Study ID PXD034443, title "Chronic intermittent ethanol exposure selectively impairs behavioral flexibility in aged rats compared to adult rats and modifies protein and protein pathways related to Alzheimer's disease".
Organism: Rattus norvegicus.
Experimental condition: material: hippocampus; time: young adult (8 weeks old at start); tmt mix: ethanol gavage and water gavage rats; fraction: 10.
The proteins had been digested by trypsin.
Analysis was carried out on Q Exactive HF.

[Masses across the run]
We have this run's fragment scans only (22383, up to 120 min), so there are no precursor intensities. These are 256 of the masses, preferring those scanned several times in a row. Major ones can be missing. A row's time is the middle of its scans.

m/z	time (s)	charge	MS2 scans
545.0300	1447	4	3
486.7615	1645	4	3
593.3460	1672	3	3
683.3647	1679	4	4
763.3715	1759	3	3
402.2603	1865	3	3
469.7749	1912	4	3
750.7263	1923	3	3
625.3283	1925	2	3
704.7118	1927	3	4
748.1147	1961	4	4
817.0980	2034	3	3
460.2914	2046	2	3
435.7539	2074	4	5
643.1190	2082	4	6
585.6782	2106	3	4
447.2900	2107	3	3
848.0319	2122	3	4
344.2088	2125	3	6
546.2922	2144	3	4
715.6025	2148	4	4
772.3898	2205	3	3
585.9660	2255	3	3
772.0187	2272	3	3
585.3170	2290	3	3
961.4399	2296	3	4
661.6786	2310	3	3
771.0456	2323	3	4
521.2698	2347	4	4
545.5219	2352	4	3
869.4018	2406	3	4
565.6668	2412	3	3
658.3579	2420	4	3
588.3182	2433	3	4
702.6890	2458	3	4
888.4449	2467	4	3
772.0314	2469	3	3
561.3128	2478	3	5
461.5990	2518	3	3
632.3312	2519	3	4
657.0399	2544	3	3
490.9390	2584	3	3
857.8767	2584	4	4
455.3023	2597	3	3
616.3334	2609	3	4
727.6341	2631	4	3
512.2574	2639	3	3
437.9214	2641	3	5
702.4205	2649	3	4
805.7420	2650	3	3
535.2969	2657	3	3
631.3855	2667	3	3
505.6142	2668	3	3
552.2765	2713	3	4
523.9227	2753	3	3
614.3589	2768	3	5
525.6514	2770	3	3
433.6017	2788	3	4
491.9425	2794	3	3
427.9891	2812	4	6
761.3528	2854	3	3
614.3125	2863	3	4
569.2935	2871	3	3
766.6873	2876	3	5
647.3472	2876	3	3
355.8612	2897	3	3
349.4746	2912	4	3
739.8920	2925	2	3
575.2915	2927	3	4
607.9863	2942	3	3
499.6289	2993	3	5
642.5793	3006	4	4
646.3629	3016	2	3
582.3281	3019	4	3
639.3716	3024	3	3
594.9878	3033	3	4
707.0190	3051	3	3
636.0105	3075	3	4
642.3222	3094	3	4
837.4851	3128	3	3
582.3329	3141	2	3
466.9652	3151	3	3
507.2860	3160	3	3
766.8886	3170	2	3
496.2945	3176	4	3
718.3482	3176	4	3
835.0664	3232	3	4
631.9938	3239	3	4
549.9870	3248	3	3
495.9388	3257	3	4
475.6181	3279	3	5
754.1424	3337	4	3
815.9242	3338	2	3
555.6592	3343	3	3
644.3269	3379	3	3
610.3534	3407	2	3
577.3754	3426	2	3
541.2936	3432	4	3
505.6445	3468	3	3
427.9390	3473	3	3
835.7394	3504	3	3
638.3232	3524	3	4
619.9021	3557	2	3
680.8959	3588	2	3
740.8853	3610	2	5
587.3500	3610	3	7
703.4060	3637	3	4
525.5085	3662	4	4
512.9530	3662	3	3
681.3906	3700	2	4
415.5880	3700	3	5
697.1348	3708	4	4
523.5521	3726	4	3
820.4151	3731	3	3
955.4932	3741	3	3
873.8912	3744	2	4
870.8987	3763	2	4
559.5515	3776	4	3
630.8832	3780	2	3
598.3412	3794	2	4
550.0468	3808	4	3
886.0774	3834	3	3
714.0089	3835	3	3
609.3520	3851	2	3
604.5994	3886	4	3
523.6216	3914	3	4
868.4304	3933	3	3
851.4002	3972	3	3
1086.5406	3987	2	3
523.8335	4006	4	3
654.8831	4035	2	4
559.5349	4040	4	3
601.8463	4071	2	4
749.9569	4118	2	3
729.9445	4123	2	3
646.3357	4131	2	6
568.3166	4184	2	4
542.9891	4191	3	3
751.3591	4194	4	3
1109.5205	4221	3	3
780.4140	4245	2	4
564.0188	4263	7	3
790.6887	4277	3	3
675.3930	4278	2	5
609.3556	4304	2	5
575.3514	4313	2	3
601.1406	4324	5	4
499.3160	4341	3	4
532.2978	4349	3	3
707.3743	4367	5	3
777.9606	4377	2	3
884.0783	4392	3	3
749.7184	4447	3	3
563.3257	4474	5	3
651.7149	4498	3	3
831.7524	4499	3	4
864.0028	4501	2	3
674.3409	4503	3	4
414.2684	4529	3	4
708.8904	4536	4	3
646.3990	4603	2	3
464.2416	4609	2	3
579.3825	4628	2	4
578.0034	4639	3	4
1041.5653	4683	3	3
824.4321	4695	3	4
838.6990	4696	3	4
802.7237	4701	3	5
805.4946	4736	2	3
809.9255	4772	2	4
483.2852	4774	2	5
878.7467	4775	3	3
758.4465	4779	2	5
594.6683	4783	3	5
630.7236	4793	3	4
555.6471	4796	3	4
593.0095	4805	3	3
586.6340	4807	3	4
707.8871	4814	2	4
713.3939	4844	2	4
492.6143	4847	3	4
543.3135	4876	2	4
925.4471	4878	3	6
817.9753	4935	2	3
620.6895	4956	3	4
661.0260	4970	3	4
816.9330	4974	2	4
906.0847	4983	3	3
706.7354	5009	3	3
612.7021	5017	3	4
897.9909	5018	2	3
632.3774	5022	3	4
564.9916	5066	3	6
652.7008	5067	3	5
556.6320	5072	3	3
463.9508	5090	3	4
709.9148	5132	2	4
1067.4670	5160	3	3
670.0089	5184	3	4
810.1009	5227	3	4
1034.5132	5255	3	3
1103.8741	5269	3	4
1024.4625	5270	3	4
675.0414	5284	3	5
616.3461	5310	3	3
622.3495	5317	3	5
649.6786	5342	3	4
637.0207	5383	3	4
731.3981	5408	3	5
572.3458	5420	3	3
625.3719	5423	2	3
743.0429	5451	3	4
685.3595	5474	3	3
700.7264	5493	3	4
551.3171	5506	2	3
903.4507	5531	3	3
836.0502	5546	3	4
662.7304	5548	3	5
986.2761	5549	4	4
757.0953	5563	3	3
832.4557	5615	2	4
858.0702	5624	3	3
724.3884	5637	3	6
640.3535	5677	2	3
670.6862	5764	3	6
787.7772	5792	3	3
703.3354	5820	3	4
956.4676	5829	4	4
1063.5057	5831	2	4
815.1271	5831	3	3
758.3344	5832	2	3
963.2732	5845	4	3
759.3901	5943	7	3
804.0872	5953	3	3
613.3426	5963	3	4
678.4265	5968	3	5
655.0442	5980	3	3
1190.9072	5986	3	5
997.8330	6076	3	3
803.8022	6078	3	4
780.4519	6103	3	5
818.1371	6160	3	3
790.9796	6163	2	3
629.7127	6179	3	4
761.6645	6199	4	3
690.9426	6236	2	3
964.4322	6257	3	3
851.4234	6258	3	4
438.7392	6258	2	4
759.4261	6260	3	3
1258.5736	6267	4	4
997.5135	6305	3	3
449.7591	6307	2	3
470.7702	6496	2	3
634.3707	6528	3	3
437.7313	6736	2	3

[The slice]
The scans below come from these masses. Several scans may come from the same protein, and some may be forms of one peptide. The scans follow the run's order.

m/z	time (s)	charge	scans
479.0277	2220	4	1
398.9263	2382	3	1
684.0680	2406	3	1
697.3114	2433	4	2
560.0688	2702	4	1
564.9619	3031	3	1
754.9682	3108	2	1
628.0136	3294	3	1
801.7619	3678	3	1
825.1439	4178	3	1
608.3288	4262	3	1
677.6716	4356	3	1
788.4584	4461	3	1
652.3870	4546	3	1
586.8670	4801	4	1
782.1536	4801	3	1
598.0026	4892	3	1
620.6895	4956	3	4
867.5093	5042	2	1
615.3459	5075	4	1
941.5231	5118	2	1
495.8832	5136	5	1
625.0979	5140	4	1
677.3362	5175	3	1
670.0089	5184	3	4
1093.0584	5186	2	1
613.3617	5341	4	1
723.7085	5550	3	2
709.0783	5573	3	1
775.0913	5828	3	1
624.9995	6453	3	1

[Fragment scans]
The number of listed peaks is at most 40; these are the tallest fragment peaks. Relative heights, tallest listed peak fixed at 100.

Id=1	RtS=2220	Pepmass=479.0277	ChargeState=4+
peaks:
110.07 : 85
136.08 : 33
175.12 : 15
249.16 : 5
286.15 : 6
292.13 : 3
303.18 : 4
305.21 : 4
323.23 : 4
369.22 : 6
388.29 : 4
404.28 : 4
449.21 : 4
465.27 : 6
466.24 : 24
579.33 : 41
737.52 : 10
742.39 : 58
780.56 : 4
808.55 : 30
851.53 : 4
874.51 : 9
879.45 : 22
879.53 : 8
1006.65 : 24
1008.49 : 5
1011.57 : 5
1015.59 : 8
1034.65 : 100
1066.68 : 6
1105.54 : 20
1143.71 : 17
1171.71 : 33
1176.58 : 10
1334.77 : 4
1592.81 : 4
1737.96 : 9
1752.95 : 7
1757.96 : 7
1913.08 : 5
Ranked matches:
1. (tmtpro)-K(tmtpro)APEHYLYQR	99%
Labelled peaks:
mz,ion
110.07,H immonium
136.08,Y immonium
175.12,y1
286.15,y2-NH3
292.13,internal YQ
303.18,y2
305.21,tag ion
449.21,y3-NH3
466.24,y3
579.33,y4
737.52,b1
742.39,y5
780.56,a2
808.55,b2
879.45,y6
1006.65,a4
1008.49,y7
1034.65,b4
1105.54,y8
1143.71,a5
1171.71,b5
1176.58,y9
1334.77,b6
1913.08,p

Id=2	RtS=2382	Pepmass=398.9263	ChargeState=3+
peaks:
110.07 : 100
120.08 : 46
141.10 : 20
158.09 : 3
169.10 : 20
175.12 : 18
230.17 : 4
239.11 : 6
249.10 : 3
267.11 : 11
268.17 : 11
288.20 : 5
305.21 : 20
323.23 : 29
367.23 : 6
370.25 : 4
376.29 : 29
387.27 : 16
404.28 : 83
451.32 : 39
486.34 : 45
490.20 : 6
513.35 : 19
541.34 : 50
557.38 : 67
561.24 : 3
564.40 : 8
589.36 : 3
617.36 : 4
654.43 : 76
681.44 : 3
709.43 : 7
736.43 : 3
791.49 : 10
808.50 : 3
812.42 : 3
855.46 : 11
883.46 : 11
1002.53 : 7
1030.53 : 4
Ranked matches:
1. (tmtpro)-VHPAVVIR	99%
Labelled peaks:
mz,ion
110.07,H immonium
141.10,internal PA-CO
158.09,y1-NH3
169.10,internal PA
175.12,y1
268.17,internal PAV
288.20,y2
305.21,tag ion
367.23,internal PAVV
370.25,y3-NH3
376.29,a1
387.27,y3
404.28,b1
486.34,y4
513.35,a2
541.34,b2
557.38,y5
654.43,y6
681.44,a4
709.43,b4
791.49,y7
808.50,b5

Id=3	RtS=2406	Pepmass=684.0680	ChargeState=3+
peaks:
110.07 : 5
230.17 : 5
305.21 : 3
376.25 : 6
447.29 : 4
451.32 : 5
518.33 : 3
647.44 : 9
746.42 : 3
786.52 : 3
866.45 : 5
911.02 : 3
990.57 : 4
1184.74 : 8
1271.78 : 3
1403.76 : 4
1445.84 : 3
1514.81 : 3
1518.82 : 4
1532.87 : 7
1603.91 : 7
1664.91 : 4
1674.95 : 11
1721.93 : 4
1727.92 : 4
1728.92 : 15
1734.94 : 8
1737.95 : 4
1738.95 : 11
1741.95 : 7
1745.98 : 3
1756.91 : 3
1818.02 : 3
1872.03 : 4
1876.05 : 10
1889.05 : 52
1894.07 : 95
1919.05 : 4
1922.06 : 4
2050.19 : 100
Ranked matches:
1. (tmtpro)-AAASSSSPGNIRPVK(tmtpro)	99%
Labelled peaks:
mz,ion
305.21,tag ion
376.25,b1
447.29,b2
451.32,y1
518.33,b3
647.44,y3
786.52,y4-NH3
866.45,b7
1184.74,y8
1271.78,y9
1403.76,b12
1445.84,y11
1532.87,y12
1603.91,y13
1674.95,y14
2050.19,p

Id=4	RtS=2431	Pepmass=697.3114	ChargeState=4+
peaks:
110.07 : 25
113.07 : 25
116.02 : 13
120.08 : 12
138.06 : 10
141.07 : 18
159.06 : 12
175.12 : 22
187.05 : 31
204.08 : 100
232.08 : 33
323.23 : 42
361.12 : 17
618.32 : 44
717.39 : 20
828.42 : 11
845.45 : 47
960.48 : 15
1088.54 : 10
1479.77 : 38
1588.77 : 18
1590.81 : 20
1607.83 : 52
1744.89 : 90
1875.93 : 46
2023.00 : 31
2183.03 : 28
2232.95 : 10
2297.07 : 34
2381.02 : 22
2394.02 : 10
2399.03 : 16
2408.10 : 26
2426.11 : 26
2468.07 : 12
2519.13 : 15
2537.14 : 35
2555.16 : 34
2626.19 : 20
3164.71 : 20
Ranked matches:
1. (tmtpro)-C(cam)AEENC(cam)FMHQSQDQVSLNER	90%
Labelled peaks:
mz,ion
110.07,H immonium
120.08,F immonium
175.12,y1
618.32,y5
717.39,y6
828.42,y7-NH3
845.45,y7
960.48,y8
1088.54,y9
2232.95,y18-H2O

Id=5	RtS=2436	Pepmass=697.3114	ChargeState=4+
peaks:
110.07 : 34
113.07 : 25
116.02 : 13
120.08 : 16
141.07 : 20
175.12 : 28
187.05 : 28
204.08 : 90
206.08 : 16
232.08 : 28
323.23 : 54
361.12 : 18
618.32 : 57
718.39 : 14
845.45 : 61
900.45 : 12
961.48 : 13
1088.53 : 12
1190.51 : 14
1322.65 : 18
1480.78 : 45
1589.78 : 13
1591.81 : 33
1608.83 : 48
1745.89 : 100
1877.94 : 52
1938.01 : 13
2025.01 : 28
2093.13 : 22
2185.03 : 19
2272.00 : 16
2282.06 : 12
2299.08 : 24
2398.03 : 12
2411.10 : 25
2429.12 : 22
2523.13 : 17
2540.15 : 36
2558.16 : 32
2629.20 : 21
Same precursor as scan 4 and at about the same time. The peaks in common include scan 4's y1, y5, y7 and y9.
Ranked matches:
1. (tmtpro)-C(cam)AEENC(cam)FMHQSQDQVSLNER	60%
Labelled peaks:
mz,ion
110.07,H immonium
120.08,F immonium
175.12,y1
618.32,y5
845.45,y7
1088.53,y9

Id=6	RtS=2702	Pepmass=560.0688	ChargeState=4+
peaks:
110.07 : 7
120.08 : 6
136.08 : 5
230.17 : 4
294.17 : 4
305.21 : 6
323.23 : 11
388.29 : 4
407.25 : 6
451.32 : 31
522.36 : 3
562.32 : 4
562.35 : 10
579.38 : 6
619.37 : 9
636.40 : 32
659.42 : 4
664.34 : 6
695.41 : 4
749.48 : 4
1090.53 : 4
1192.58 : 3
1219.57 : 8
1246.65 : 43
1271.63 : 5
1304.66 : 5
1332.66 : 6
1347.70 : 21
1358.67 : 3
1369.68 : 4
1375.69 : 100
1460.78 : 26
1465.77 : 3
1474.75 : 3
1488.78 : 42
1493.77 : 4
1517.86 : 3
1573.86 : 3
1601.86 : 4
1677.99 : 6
Ranked matches:
1. (tmtpro)-RHIFGESDELIGQK(tmtpro)	90%
Labelled peaks:
mz,ion
110.07,H immonium
120.08,F immonium
305.21,tag ion
451.32,y1
562.35,y2-NH3
579.38,y2
619.37,y3-NH3
636.40,y3
749.48,y4
1246.65,b8
1347.70,a9
1358.67,b9-NH3
1375.69,b9
1460.78,a10
1488.78,b10
1573.86,a11
1601.86,b11

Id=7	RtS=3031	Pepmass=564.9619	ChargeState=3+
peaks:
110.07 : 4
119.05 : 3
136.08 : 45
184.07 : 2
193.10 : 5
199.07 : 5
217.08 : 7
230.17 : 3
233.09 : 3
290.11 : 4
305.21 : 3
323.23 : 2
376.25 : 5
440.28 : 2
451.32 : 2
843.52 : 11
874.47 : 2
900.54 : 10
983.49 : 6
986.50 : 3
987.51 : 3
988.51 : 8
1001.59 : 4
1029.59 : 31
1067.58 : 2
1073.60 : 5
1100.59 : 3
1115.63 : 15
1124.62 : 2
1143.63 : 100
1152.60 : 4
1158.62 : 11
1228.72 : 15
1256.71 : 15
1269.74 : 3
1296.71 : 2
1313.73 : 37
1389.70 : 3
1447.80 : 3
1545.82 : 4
Ranked matches: not identified

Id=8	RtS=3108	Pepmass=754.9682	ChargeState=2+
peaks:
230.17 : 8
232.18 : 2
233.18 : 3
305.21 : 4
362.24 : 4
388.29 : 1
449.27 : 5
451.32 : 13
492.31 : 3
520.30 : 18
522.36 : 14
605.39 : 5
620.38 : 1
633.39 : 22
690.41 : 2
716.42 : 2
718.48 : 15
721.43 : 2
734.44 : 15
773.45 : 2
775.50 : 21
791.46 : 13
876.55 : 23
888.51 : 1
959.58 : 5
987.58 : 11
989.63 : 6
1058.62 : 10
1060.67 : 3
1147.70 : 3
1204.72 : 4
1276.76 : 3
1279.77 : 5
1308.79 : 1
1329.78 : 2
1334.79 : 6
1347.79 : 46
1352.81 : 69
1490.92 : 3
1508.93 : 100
Ranked matches:
1. (tmtpro)-GSAITGPVAK(tmtpro)	99%
Labelled peaks:
mz,ion
305.21,tag ion
362.24,b1
449.27,b2
451.32,y1
492.31,a3
520.30,b3
522.36,y2
605.39,a4
633.39,b4
716.42,b5-H2O
718.48,y4
734.44,b5
773.45,b6-H2O
775.50,y5
791.46,b6
876.55,y6
888.51,b7
959.58,a8
987.58,b8
989.63,y7
1058.62,b9
1060.67,y8
1147.70,y9
1508.93,p

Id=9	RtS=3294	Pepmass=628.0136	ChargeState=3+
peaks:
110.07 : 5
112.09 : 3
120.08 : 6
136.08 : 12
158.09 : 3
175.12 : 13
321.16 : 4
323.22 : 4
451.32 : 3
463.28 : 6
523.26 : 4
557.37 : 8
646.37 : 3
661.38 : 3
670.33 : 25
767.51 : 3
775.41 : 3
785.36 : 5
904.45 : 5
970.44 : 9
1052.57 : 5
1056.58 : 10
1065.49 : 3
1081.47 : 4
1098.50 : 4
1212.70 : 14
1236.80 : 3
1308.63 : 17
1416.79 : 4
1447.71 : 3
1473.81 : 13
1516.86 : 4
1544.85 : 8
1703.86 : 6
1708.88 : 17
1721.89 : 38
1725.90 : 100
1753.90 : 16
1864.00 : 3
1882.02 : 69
Ranked matches:
1. (tmtpro)-LRPLQGQDFGGAYR	99%
Labelled peaks:
mz,ion
112.09,R-NH3 immonium
120.08,F immonium
136.08,Y immonium
158.09,y1-NH3
175.12,y1
321.16,y2-NH3
523.26,y5
557.37,b2-NH3
670.33,y6
767.51,b4-NH3
785.36,y7
970.44,y9
1081.47,y10-NH3
1098.50,y10
1212.70,b8
1308.63,y12
1416.79,b10
1447.71,y13-NH3
1473.81,b11
1516.86,a12
1544.85,b12
1882.02,p

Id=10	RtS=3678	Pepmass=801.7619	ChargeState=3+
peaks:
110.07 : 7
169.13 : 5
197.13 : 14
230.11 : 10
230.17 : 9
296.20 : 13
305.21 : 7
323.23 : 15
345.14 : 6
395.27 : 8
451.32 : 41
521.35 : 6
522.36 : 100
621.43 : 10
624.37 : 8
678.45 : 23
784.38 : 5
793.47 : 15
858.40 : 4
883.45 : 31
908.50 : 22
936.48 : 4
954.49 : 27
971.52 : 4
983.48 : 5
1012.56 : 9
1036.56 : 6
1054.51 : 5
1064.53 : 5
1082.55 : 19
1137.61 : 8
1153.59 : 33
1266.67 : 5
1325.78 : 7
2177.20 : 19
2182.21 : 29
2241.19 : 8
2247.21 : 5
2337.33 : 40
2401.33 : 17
Ranked matches:
1. VPVVTQGSDAQALTQDDGVAK(tmtpro)	99%
Labelled peaks:
mz,ion
169.13,a2
197.13,b2
230.11,internal TQ
296.20,b3
305.21,tag ion
345.14,internal TQD
395.27,b4
451.32,y1
522.36,y2
621.43,y3
624.37,b6
678.45,y4
793.47,y5
883.45,b9
908.50,y6
936.48,b10-H2O
954.49,b10
1036.56,y7
1064.53,b11-H2O
1082.55,b11
1137.61,y8
1153.59,b12
1266.67,b13

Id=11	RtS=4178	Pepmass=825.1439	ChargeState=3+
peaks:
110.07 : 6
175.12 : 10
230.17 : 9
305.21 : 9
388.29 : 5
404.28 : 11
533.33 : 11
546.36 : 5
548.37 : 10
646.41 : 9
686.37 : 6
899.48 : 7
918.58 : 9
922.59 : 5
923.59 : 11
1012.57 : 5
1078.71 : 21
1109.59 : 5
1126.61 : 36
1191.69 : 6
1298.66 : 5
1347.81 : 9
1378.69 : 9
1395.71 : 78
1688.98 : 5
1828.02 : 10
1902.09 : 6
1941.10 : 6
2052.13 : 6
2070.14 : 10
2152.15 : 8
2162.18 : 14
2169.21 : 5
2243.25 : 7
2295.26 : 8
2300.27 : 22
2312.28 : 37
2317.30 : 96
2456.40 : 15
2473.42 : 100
Ranked matches:
1. (tmtpro)-VELK(tmtpro)PGDNLNVNFHLR	99%
Labelled peaks:
mz,ion
110.07,H immonium
175.12,y1
305.21,tag ion
404.28,b1
533.33,b2
646.41,b3
686.37,y5
899.48,y7
1012.57,y8
1078.71,b4
1109.59,y9-NH3
1126.61,y9
1298.66,y11
1347.81,b7
1378.69,y12-NH3
1395.71,y12
1688.98,b10
1828.02,y13
1902.09,b12
1941.10,y14
2052.13,y15-H2O
2070.14,y15
2169.21,b14-NH3
2473.42,p

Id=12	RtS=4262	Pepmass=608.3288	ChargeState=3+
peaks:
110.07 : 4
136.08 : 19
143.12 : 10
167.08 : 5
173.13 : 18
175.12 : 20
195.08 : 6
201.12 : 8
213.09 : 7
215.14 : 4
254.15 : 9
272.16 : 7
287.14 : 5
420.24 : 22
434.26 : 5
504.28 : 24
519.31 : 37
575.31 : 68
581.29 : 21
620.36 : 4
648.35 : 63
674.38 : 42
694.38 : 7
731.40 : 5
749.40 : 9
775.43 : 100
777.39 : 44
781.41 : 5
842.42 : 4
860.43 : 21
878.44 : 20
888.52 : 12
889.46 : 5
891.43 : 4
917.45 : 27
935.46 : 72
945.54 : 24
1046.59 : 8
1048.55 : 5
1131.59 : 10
Ranked matches:
1. (tmtpro)-DVEETGITVASLER	99%
Labelled peaks:
mz,ion
173.13,internal TV-CO
175.12,y1
201.12,internal TV
215.14,internal IT
254.15,internal TGI-H2O
272.16,internal TGI
287.14,y2-NH3
420.24,b1
504.28,y4
519.31,b2
575.31,y5
620.36,a3
648.35,b3
674.38,y6
749.40,a4
775.43,y7
777.39,b4
860.43,b5-H2O
878.44,b5
888.52,y8
917.45,b6-H2O
935.46,b6
945.54,y9
1046.59,y10
1048.55,b7
1131.59,b8-H2O

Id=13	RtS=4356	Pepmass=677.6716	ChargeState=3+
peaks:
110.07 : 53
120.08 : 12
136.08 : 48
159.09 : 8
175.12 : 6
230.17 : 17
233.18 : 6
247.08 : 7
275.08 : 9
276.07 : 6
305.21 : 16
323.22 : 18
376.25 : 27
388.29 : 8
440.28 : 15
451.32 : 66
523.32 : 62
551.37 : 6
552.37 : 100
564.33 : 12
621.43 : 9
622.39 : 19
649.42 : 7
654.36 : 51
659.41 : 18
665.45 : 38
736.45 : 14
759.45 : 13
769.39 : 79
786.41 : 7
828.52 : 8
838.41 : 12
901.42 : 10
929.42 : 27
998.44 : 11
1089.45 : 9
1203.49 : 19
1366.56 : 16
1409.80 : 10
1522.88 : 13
Ranked matches:
1. (tmtpro)-AFMDC(cam)C(cam)NYITK(tmtpro)	99%
Labelled peaks:
mz,ion
120.08,F immonium
136.08,Y immonium
247.08,internal MD
275.08,internal C(cam)N
276.07,internal DC(cam)
305.21,tag ion
376.25,b1
451.32,y1
523.32,b2
552.37,y2
654.36,b3
665.45,y3
769.39,b4
828.52,y4
901.42,a5
929.42,b5
1089.45,b6
1203.49,b7
1366.56,b8

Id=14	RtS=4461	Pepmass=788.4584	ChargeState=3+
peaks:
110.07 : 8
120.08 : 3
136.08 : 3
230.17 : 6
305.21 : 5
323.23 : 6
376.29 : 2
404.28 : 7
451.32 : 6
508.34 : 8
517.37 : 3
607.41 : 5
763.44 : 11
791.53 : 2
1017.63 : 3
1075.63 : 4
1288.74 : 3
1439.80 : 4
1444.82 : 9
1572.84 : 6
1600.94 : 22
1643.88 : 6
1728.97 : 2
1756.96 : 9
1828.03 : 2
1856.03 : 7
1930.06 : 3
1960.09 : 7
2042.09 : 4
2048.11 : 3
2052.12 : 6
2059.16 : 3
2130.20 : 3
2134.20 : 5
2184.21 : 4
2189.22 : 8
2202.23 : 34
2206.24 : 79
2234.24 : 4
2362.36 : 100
Ranked matches:
1. (tmtpro)-VLMDGVRPSSPEALVGK(tmtpro)	99%
Labelled peaks:
mz,ion
305.21,tag ion
376.29,a1
404.28,b1
451.32,y1
508.34,y2
517.37,b2
607.41,y3
763.44,b4
791.53,y5
1017.63,y7
1075.63,b7
1288.74,y10
1572.84,b12
1600.94,y13
1643.88,b13
1728.97,a14
1756.96,b14
1828.03,a15
1856.03,b15
1960.09,y16

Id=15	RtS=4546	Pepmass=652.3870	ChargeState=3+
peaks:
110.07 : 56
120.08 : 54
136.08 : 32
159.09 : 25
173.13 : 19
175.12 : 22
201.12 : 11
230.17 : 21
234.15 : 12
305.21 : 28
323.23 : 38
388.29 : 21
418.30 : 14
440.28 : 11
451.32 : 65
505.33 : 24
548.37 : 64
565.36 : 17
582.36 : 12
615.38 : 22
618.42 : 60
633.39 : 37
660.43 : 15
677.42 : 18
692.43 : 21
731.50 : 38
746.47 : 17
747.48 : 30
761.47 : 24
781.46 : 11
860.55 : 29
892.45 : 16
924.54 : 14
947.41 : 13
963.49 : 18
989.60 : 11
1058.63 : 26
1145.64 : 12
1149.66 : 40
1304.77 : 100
Ranked matches:
1. (tmtpro)-QISILESVNTNK(tmtpro) at M+1	60%
Labelled peaks:
mz,ion
305.21,tag ion
451.32,y1
565.36,y2
615.38,b3-H2O
633.39,b3
746.47,b4
747.48,b4 13C

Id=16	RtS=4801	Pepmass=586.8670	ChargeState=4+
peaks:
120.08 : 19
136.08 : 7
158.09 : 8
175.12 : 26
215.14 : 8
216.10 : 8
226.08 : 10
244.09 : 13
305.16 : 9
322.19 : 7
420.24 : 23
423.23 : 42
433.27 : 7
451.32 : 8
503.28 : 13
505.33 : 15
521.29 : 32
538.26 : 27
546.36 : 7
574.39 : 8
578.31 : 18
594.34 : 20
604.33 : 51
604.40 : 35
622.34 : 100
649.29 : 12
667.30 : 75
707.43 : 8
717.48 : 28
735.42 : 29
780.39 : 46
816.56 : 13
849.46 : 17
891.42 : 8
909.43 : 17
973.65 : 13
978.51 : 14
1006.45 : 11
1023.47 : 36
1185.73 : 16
Ranked matches:
1. (tmtpro)-TVVIVIETPDGVPIK(tmtpro)R	90%
Labelled peaks:
mz,ion
158.09,y1-NH3
175.12,y1
505.33,b2
604.40,b3
717.48,b4
816.56,b5
973.65,y6
1185.73,y8
Likely also present: (tmtpro)-DTTINEIEDTFR, 3+, precursor 586.63. Ions: y2 322.19, y3 423.23, b2 521.29, y4 538.26, b3 622.34, y5 667.30, b4 735.42, y6 780.39, b5 849.46, y7 909.43, b6 978.51, y8 1023.47

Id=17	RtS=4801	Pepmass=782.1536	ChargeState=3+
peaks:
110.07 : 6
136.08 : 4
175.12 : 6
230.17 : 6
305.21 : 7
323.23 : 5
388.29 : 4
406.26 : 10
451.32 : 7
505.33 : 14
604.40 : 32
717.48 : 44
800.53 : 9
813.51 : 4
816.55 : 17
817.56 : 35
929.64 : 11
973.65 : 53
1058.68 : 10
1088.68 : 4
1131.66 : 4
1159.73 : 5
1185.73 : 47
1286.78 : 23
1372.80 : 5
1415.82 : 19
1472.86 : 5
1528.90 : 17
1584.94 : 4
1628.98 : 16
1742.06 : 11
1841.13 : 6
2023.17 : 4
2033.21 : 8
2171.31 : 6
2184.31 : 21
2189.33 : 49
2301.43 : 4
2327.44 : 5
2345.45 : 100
Same neutral mass as scan 16, at another charge and at about the same time. The peaks in common include that scan's b2, b3, b4, b5, y1, y6 and y8.
Ranked matches:
1. (tmtpro)-TVVIVIETPDGVPIK(tmtpro)R	99%
Labelled peaks:
mz,ion
175.12,y1
305.21,tag ion
406.26,b1
505.33,b2
604.40,b3
717.48,b4
800.53,y4-NH3
816.55,b5
817.56,y4
929.64,b6
973.65,y6
1058.68,b7
1088.68,y7
1159.73,b8
1185.73,y8
1286.78,y9
1415.82,y10
1528.90,y11

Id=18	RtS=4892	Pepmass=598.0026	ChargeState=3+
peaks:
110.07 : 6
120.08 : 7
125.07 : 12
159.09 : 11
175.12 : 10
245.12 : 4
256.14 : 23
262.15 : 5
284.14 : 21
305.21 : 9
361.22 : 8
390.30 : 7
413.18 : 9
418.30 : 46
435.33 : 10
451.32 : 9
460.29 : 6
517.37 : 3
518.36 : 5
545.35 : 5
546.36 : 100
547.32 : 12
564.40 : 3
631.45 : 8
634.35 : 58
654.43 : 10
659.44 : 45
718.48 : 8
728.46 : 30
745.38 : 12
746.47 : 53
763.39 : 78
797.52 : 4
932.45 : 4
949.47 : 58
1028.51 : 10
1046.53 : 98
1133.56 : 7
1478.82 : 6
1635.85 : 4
Ranked matches:
1. (tmtpro)-LQLSPWESSVVSR	99%
Labelled peaks:
mz,ion
159.09,W immonium
175.12,y1
245.12,y2-NH3
256.14,internal PW-CO
262.15,y2
284.14,internal PW
305.21,tag ion
361.22,y3
390.30,a1
413.18,internal PWE
418.30,b1
460.29,y4
518.36,a2
546.36,b2
547.32,y5
631.45,a3
634.35,y6
659.44,b3
718.48,a4
728.46,b4-H2O
745.38,y7-H2O
746.47,b4
763.39,y7
932.45,y8-NH3
949.47,y8
1028.51,y9-H2O
1046.53,y9
1133.56,y10

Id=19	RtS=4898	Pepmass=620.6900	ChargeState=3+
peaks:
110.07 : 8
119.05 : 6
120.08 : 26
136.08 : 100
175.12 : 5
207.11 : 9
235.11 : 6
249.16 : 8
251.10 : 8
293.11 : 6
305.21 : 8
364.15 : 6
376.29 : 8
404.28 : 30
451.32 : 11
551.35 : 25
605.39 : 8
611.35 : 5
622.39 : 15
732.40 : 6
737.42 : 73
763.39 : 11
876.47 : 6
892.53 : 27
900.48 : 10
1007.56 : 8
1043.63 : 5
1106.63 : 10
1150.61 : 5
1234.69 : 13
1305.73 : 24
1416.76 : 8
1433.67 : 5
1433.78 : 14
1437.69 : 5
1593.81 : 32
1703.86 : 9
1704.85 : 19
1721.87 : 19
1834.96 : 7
Ranked matches:
1. (tmtpro)-TQGGDILLFC(cam)K(tmtpro)	90%
Labelled peaks:
mz,ion
120.08,F immonium
305.21,tag ion
451.32,y1
611.35,y2
763.39,b5
876.47,b6

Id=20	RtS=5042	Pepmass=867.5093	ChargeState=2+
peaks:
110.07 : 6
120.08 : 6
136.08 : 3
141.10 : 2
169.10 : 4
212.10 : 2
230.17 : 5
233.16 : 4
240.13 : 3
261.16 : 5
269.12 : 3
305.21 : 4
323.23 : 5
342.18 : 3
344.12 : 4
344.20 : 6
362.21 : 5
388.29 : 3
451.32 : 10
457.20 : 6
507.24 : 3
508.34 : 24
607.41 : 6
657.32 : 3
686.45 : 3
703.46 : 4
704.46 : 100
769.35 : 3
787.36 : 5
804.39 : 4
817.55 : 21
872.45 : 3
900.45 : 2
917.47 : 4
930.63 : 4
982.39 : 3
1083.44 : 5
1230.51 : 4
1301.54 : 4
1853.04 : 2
Ranked matches:
1. IFTVDNNLLPVGK(tmtpro)	99%
Labelled peaks:
mz,ion
120.08,F immonium
233.16,a2
261.16,b2
305.21,tag ion
342.18,internal NNL
344.12,internal DNN
344.20,b3-H2O
362.21,b3
451.32,y1
457.20,internal DNNL
508.34,y2
607.41,y3
686.45,y4-H2O
704.46,y4
787.36,b7-NH3
804.39,b7
817.55,y5
900.45,b8-NH3
917.47,b8
930.63,y6

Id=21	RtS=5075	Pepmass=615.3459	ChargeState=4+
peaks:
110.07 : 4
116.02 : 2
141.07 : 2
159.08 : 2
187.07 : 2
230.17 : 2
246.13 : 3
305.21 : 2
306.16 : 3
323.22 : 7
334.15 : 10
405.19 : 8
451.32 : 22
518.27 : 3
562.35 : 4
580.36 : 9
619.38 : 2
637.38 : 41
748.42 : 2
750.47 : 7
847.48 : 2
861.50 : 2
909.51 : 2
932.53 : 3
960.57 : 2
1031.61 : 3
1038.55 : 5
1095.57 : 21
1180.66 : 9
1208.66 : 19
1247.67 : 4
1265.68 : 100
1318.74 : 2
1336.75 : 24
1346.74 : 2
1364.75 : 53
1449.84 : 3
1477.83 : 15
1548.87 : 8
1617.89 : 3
Ranked matches:
1. (tmtpro)-VN(-nh3)HALSEGLGVIAC(cam)IGEK(tmtpro)	65%
Labelled peaks:
mz,ion
110.07,H immonium
159.08,internal EG-CO
187.07,internal EG
305.21,tag ion
451.32,y1
562.35,y2-H2O
580.36,y2
619.38,y3-H2O
637.38,y3
750.47,y4
909.51,b6
1038.55,b7
1095.57,b8
1180.66,a9
1208.66,b9
1247.67,b10-H2O
1265.68,b10
1336.75,a11
1346.74,b11-H2O
1364.75,b11
1449.84,a12
1477.83,b12
1548.87,b13

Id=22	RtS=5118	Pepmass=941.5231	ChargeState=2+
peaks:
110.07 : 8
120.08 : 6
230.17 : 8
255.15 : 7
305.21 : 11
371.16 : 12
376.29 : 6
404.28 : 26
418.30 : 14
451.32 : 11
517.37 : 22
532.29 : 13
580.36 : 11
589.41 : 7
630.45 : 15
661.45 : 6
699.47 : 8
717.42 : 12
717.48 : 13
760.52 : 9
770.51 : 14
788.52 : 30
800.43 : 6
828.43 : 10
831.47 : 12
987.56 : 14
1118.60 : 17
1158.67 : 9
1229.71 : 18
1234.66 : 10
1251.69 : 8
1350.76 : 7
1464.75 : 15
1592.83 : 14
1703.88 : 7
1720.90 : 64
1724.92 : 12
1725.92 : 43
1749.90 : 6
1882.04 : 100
Ranked matches:
1. (tmtpro)-LTEFQTNLVPYPR	80%
Labelled peaks:
mz,ion
120.08,F immonium
255.15,y2-NH3
305.21,tag ion
418.30,b1
532.29,y4
1234.66,y10
1251.69,b8
1350.76,b9
1464.75,y12
1882.04,p

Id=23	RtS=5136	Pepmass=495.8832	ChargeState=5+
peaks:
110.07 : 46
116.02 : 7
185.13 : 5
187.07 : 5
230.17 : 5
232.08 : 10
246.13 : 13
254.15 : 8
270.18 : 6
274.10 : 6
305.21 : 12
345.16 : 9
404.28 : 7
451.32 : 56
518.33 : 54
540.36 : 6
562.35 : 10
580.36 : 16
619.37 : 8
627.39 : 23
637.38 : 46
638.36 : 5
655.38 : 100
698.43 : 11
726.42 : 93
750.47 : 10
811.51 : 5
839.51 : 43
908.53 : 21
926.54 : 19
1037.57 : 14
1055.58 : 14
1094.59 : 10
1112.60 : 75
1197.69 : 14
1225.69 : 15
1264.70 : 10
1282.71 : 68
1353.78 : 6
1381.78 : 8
Ranked matches:
1. (tmtpro)-VNHALSEGLGVIAC(cam)IGEK(tmtpro)	99%
Labelled peaks:
mz,ion
110.07,H immonium
185.13,internal AL
187.07,internal EG
232.08,internal AC(cam)
270.18,internal LGV
274.10,internal SEG
305.21,tag ion
345.16,internal IAC(cam)
404.28,b1
451.32,y1
518.33,b2
562.35,y2-H2O
580.36,y2
619.37,y3-H2O
627.39,a3
637.38,y3
638.36,b3-NH3
655.38,b3
698.43,a4
726.42,b4
750.47,y4
811.51,a5
839.51,b5
908.53,b6-H2O
926.54,b6
1037.57,b7-H2O
1055.58,b7
1094.59,b8-H2O
1112.60,b8
1197.69,a9
1225.69,b9
1264.70,b10-H2O
1282.71,b10
1353.78,a11
1381.78,b11

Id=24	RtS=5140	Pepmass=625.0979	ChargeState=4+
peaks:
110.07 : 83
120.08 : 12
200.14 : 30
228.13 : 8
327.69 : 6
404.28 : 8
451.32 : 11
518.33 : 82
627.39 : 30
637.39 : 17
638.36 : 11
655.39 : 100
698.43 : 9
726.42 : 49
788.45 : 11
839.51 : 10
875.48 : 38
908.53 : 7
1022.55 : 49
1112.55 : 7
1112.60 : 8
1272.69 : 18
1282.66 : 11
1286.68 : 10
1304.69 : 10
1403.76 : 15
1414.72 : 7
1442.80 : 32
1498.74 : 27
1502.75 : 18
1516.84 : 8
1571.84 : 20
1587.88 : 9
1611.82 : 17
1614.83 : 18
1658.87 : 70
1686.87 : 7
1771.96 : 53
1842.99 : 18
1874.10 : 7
Ranked matches: unknown

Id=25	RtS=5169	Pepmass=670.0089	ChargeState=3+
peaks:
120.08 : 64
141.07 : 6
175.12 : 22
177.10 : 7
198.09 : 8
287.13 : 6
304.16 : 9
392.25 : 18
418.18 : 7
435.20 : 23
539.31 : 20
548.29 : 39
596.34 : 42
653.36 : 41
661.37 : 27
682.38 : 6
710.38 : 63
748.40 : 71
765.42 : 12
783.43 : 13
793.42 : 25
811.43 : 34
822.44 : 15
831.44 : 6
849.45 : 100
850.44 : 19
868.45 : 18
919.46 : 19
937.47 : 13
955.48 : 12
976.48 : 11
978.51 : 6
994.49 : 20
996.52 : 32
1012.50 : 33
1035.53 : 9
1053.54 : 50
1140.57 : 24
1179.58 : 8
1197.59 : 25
Ranked matches:
1. (tmtpro)-SFGGGTGSGFTSLLMER	99%
Labelled peaks:
mz,ion
120.08,F immonium
175.12,y1
287.13,y2-NH3
304.16,y2
392.25,b1
418.18,y3-NH3
435.20,y3
539.31,b2
548.29,y4
596.34,b3
653.36,b4
661.37,y5
682.38,a5
710.38,b5
748.40,y6
783.43,a6
793.42,b6-H2O
811.43,b6
831.44,y7-H2O
849.45,y7
850.44,b7-H2O
868.45,b7
937.47,b8-H2O
955.48,b8
978.51,y8-H2O
994.49,b9-H2O
996.52,y8
1012.50,b9
1035.53,y9-H2O
1053.54,y9
1140.57,y10
1179.58,y11-H2O
1197.59,y11

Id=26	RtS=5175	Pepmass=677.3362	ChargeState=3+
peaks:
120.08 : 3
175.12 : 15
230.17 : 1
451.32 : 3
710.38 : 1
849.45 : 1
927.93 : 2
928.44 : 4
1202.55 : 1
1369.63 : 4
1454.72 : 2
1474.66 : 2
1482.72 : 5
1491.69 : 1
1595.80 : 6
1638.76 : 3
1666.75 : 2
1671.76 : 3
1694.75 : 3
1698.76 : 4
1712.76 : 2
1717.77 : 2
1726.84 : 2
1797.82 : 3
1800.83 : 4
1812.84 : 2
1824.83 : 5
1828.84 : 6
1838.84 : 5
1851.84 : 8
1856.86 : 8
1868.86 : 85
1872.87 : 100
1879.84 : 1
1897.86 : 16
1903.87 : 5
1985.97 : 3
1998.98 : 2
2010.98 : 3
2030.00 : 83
Ranked matches: not identified

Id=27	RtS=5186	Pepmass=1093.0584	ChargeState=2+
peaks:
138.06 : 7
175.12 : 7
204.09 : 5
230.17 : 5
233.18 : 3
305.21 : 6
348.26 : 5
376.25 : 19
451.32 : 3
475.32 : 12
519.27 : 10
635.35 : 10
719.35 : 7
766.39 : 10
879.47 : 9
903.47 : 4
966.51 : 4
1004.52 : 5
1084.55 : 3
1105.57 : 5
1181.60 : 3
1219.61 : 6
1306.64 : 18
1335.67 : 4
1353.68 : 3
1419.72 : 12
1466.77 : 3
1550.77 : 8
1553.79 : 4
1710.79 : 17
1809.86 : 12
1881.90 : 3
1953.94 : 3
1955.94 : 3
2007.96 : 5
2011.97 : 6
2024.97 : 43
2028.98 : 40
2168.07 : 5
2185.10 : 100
Ranked matches:
1. (tmtpro)-AVC(cam)MLSNTTAIAEAW(ox)AR	70%
Labelled peaks:
mz,ion
175.12,y1
305.21,tag ion
348.26,a1
376.25,b1
475.32,b2
519.27,y4
635.35,b3
719.35,y6
766.39,b4
879.47,b5
903.47,y8
966.51,b6
1004.52,y9
1084.55,p-NH3++
1105.57,y10
1181.60,b8
1219.61,y11
1306.64,y12
1335.67,b10-H2O
1353.68,b10
1419.72,y13
1466.77,b11
1550.77,y14
1710.79,y15
1809.86,y16
2185.10,p

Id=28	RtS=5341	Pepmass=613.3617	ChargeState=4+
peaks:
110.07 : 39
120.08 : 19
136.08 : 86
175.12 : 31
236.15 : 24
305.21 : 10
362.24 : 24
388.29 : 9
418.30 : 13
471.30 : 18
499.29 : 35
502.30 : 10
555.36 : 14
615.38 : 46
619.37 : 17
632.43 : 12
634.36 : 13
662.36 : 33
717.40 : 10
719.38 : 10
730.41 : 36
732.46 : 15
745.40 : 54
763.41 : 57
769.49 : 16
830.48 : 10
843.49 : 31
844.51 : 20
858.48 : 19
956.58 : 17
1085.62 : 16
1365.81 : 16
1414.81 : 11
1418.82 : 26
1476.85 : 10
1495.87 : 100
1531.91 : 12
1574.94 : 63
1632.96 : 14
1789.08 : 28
Ranked matches:
1. (tmtpro)-GHYTIGK(tmtpro)EIIDLVLDR	99%
Labelled peaks:
mz,ion
110.07,H immonium
136.08,Y immonium
175.12,y1
305.21,tag ion
362.24,b1
471.30,a2
499.29,b2
502.30,y4
615.38,y5
619.37,internal GK(tmtpro)E
634.36,a3
662.36,b3
730.41,y6
732.46,internal IGK(tmtpro)E
745.40,b4-H2O
763.41,b4
843.49,y7
844.51,y12++
858.48,b5-H2O
956.58,y8
1085.62,y9
1365.81,b7
1476.85,b8-H2O
1574.94,y11
1789.08,y13

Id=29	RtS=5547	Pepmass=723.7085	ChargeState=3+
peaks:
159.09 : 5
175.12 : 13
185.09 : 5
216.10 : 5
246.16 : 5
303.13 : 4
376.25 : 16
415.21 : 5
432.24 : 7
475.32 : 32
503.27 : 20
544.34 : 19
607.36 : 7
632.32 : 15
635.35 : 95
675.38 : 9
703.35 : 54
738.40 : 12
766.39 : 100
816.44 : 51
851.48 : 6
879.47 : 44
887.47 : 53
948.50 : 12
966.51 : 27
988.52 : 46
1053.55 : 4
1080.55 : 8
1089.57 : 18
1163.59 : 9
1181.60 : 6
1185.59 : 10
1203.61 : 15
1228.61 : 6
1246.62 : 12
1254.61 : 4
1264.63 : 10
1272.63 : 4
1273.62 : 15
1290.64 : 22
Ranked matches:
1. (tmtpro)-AVC(cam)MLSNTTAIAEAWAR	99%
Labelled peaks:
mz,ion
159.09,W immonium
175.12,y1
216.10,internal NT
246.16,y2
303.13,internal SNT
376.25,b1
415.21,y3-NH3
432.24,y3
475.32,b2
503.27,y4
607.36,a3
632.32,y5
635.35,b3
703.35,y6
738.40,a4
766.39,b4
816.44,y7
851.48,a5
879.47,b5
887.47,y8
948.50,b6-H2O
966.51,b6
988.52,y9
1080.55,b7
1089.57,y10
1163.59,b8-H2O
1181.60,b8
1185.59,y11-H2O
1203.61,y11
1264.63,b9-H2O
1272.63,y12-H2O
1273.62,y12-NH3
1290.64,y12

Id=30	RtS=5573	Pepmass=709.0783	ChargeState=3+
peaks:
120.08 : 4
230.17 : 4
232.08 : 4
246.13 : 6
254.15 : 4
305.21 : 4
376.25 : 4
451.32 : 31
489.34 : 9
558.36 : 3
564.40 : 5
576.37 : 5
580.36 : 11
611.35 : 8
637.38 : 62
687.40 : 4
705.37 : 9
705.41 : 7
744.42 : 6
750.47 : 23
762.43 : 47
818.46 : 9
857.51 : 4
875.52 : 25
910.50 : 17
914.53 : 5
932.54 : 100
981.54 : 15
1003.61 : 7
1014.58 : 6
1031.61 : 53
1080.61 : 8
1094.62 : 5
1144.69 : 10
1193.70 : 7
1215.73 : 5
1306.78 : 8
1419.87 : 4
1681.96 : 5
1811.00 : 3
Against scan 23, this peptide measures about 350.17 Da lighter. Shared peaks include scan 23's y1, y2, y3 and y4. Moved by the same mass: that scan's b4 to 376.25 (b1 here), b5 to 489.34 (b2 here), b6 to 576.37 (b3 here), b7 to 705.41 (b4 here), b8 to 762.43 (b5 here).
Ranked matches:
1. (tmtpro)-ALSEGLGVIAC(cam)IGEK(tmtpro)	99%
Labelled peaks:
mz,ion
232.08,internal AC(cam)
305.21,tag ion
376.25,b1
451.32,y1
489.34,b2
558.36,b3-H2O
576.37,b3
580.36,y2
637.38,y3
687.40,b4-H2O
705.41,b4
744.42,b5-H2O
750.47,y4
762.43,b5
857.51,b6-H2O
875.52,b6
910.50,y5
914.53,b7-H2O
932.54,b7
981.54,y6
1003.61,a8
1031.61,b8
1094.62,y7
1144.69,b9
1193.70,y8
1215.73,b10

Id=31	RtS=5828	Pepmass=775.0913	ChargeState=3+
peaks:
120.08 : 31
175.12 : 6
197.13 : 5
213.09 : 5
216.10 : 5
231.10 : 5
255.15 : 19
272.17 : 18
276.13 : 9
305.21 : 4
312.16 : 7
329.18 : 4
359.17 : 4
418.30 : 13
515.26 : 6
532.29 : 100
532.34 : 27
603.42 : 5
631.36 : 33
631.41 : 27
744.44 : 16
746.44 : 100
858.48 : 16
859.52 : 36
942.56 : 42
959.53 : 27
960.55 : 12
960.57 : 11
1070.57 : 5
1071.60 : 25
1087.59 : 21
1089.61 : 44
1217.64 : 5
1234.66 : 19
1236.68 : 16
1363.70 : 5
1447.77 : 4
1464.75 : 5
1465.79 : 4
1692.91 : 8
Ranked matches:
1. (tmtpro)-LNVDLTEFQTNLVPYPR	99%
Labelled peaks:
mz,ion
120.08,F immonium
175.12,y1
197.13,internal VP
213.09,internal TE-H2O
216.10,internal TN
231.10,internal TE
255.15,y2-NH3
272.17,y2
276.13,internal FQ
305.21,tag ion
329.18,internal TNL
418.30,b1
515.26,y4-NH3
532.29,y4
532.34,b2
603.42,a3
631.36,y5
631.41,b3
744.44,y6
746.44,b4
858.48,y7
859.52,b5
942.56,b6-H2O
959.53,y8
960.57,b6
1070.57,y9-NH3
1071.60,b7-H2O
1087.59,y9
1089.61,b7
1217.64,y10-NH3
1234.66,y10
1236.68,b8
1363.70,y11
1447.77,b10-H2O
1464.75,y12
1465.79,b10
1692.91,b12

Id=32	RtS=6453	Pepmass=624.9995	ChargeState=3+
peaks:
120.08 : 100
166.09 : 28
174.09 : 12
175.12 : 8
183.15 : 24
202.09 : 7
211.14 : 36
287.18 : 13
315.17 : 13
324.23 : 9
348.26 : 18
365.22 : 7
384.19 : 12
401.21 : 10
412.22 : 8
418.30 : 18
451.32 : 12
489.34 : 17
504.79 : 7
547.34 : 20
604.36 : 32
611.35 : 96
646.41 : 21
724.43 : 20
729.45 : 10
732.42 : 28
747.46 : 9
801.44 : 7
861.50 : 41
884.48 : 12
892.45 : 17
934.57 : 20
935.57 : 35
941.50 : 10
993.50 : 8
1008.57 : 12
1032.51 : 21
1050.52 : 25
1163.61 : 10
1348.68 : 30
Ranked matches:
1. (tmtpro)-LADQC(cam)TGLQGFLVF	99%
Labelled peaks:
mz,ion
120.08,F immonium
166.09,y1
418.30,b1
489.34,b2
604.36,b3
732.42,b4
892.45,b5
993.50,b6
1032.51,b7-H2O
1050.52,b7
1163.61,b8
1348.68,b10

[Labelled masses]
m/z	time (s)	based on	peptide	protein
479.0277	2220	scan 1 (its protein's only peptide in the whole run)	(tmtpro)-K(tmtpro)APEHYLYQR	Cnnm1 (rests on one peptide)
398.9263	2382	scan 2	(tmtpro)-VHPAVVIR	Rpl23
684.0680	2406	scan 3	(tmtpro)-AAASSSSPGNIRPVK(tmtpro)	Map7
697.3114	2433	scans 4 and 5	(tmtpro)-C(cam)AEENC(cam)FMHQSQDQVSLNER	C3
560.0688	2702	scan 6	(tmtpro)-RHIFGESDELIGQK(tmtpro)	Tpi1
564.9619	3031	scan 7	unknown	-
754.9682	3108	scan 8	(tmtpro)-GSAITGPVAK(tmtpro)	Rpl23
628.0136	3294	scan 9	(tmtpro)-LRPLQGQDFGGAYR	Nbas
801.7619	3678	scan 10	VPVVTQGSDAQALTQDDGVAK(tmtpro)	C3
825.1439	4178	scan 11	(tmtpro)-VELK(tmtpro)PGDNLNVNFHLR	C3
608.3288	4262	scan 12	(tmtpro)-DVEETGITVASLER	Zc3h15
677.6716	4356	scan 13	(tmtpro)-AFMDC(cam)C(cam)NYITK(tmtpro)	C3
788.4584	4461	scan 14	(tmtpro)-VLMDGVRPSSPEALVGK(tmtpro)	C3
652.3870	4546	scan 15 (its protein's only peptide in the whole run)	(tmtpro)-QISILESVNTNK(tmtpro) at M+1 (uncertain)	Ufl1, if the peptide is right (rests on one peptide)
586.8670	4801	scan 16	(tmtpro)-TVVIVIETPDGVPIK(tmtpro)R	C3
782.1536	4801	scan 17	(tmtpro)-TVVIVIETPDGVPIK(tmtpro)R	C3
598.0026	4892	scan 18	(tmtpro)-LQLSPWESSVVSR	Map7
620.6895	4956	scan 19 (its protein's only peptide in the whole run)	(tmtpro)-TQGGDILLFC(cam)K(tmtpro)	Atp11c (rests on one peptide)
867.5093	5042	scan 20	IFTVDNNLLPVGK(tmtpro)	C3
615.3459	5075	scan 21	(tmtpro)-VN(-nh3)HALSEGLGVIAC(cam)IGEK(tmtpro) (uncertain)	Tpi1, if the peptide is right
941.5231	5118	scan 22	(tmtpro)-LTEFQTNLVPYPR (uncertain)	Tuba1a (or a close relative), if the peptide is right
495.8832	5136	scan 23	(tmtpro)-VNHALSEGLGVIAC(cam)IGEK(tmtpro)	Tpi1
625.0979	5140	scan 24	unknown	-
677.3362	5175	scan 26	unknown	-
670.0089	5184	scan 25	(tmtpro)-SFGGGTGSGFTSLLMER	Tuba1a (or a close relative)
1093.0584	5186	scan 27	(tmtpro)-AVC(cam)MLSNTTAIAEAW(ox)AR (uncertain)	Tuba1a (or a close relative), if the peptide is right
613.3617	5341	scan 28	(tmtpro)-GHYTIGK(tmtpro)EIIDLVLDR	Tuba1a (or a close relative)
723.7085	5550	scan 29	(tmtpro)-AVC(cam)MLSNTTAIAEAWAR	Tuba1a (or a close relative)
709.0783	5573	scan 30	(tmtpro)-ALSEGLGVIAC(cam)IGEK(tmtpro)	Tpi1
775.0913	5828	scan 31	(tmtpro)-LNVDLTEFQTNLVPYPR	Tuba1a (or a close relative)
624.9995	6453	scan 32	(tmtpro)-LADQC(cam)TGLQGFLVF	Tuba1a (or a close relative)

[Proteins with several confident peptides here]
- Scans 2 and 8: 2 peptides of Large ribosomal subunit protein uL14 (Rpl23, P62832). These scans cover residues 76-83 and 114-123 of its 140 residues.
- Scans 3 and 18: 2 peptides of Microtubule-associated protein 7 (Map7, A0ABK0L9L9). These scans cover residues 238-250 and 377-391 of its 745 residues.
- Scans 4, 10, 11, 13, 14, 16, 17 and 20: 7 peptides of Complement C3 (C3, P01026). These scans cover residues 149-177, 306-322, 387-407, 462-477, 723-733 and 1513-1532 of its 1663 residues. Scan 5 may belong here too.
- Scans 6, 23 and 30: 3 peptides of Triosephosphate isomerase (Tpi1, P48500). These scans cover residues 100-131 of its 249 residues. Scan 21 may belong here too.
- Scans 25, 28, 29, 31 and 32: 5 peptides of Tubulin alpha-1A chain (Tuba1a, P68370). These scans cover residues 106-121, 125-138, 140-156, 248-264 and 374-390 of its 451 residues. Each could also come from a close relative. Scans 22 and 27 may belong here too.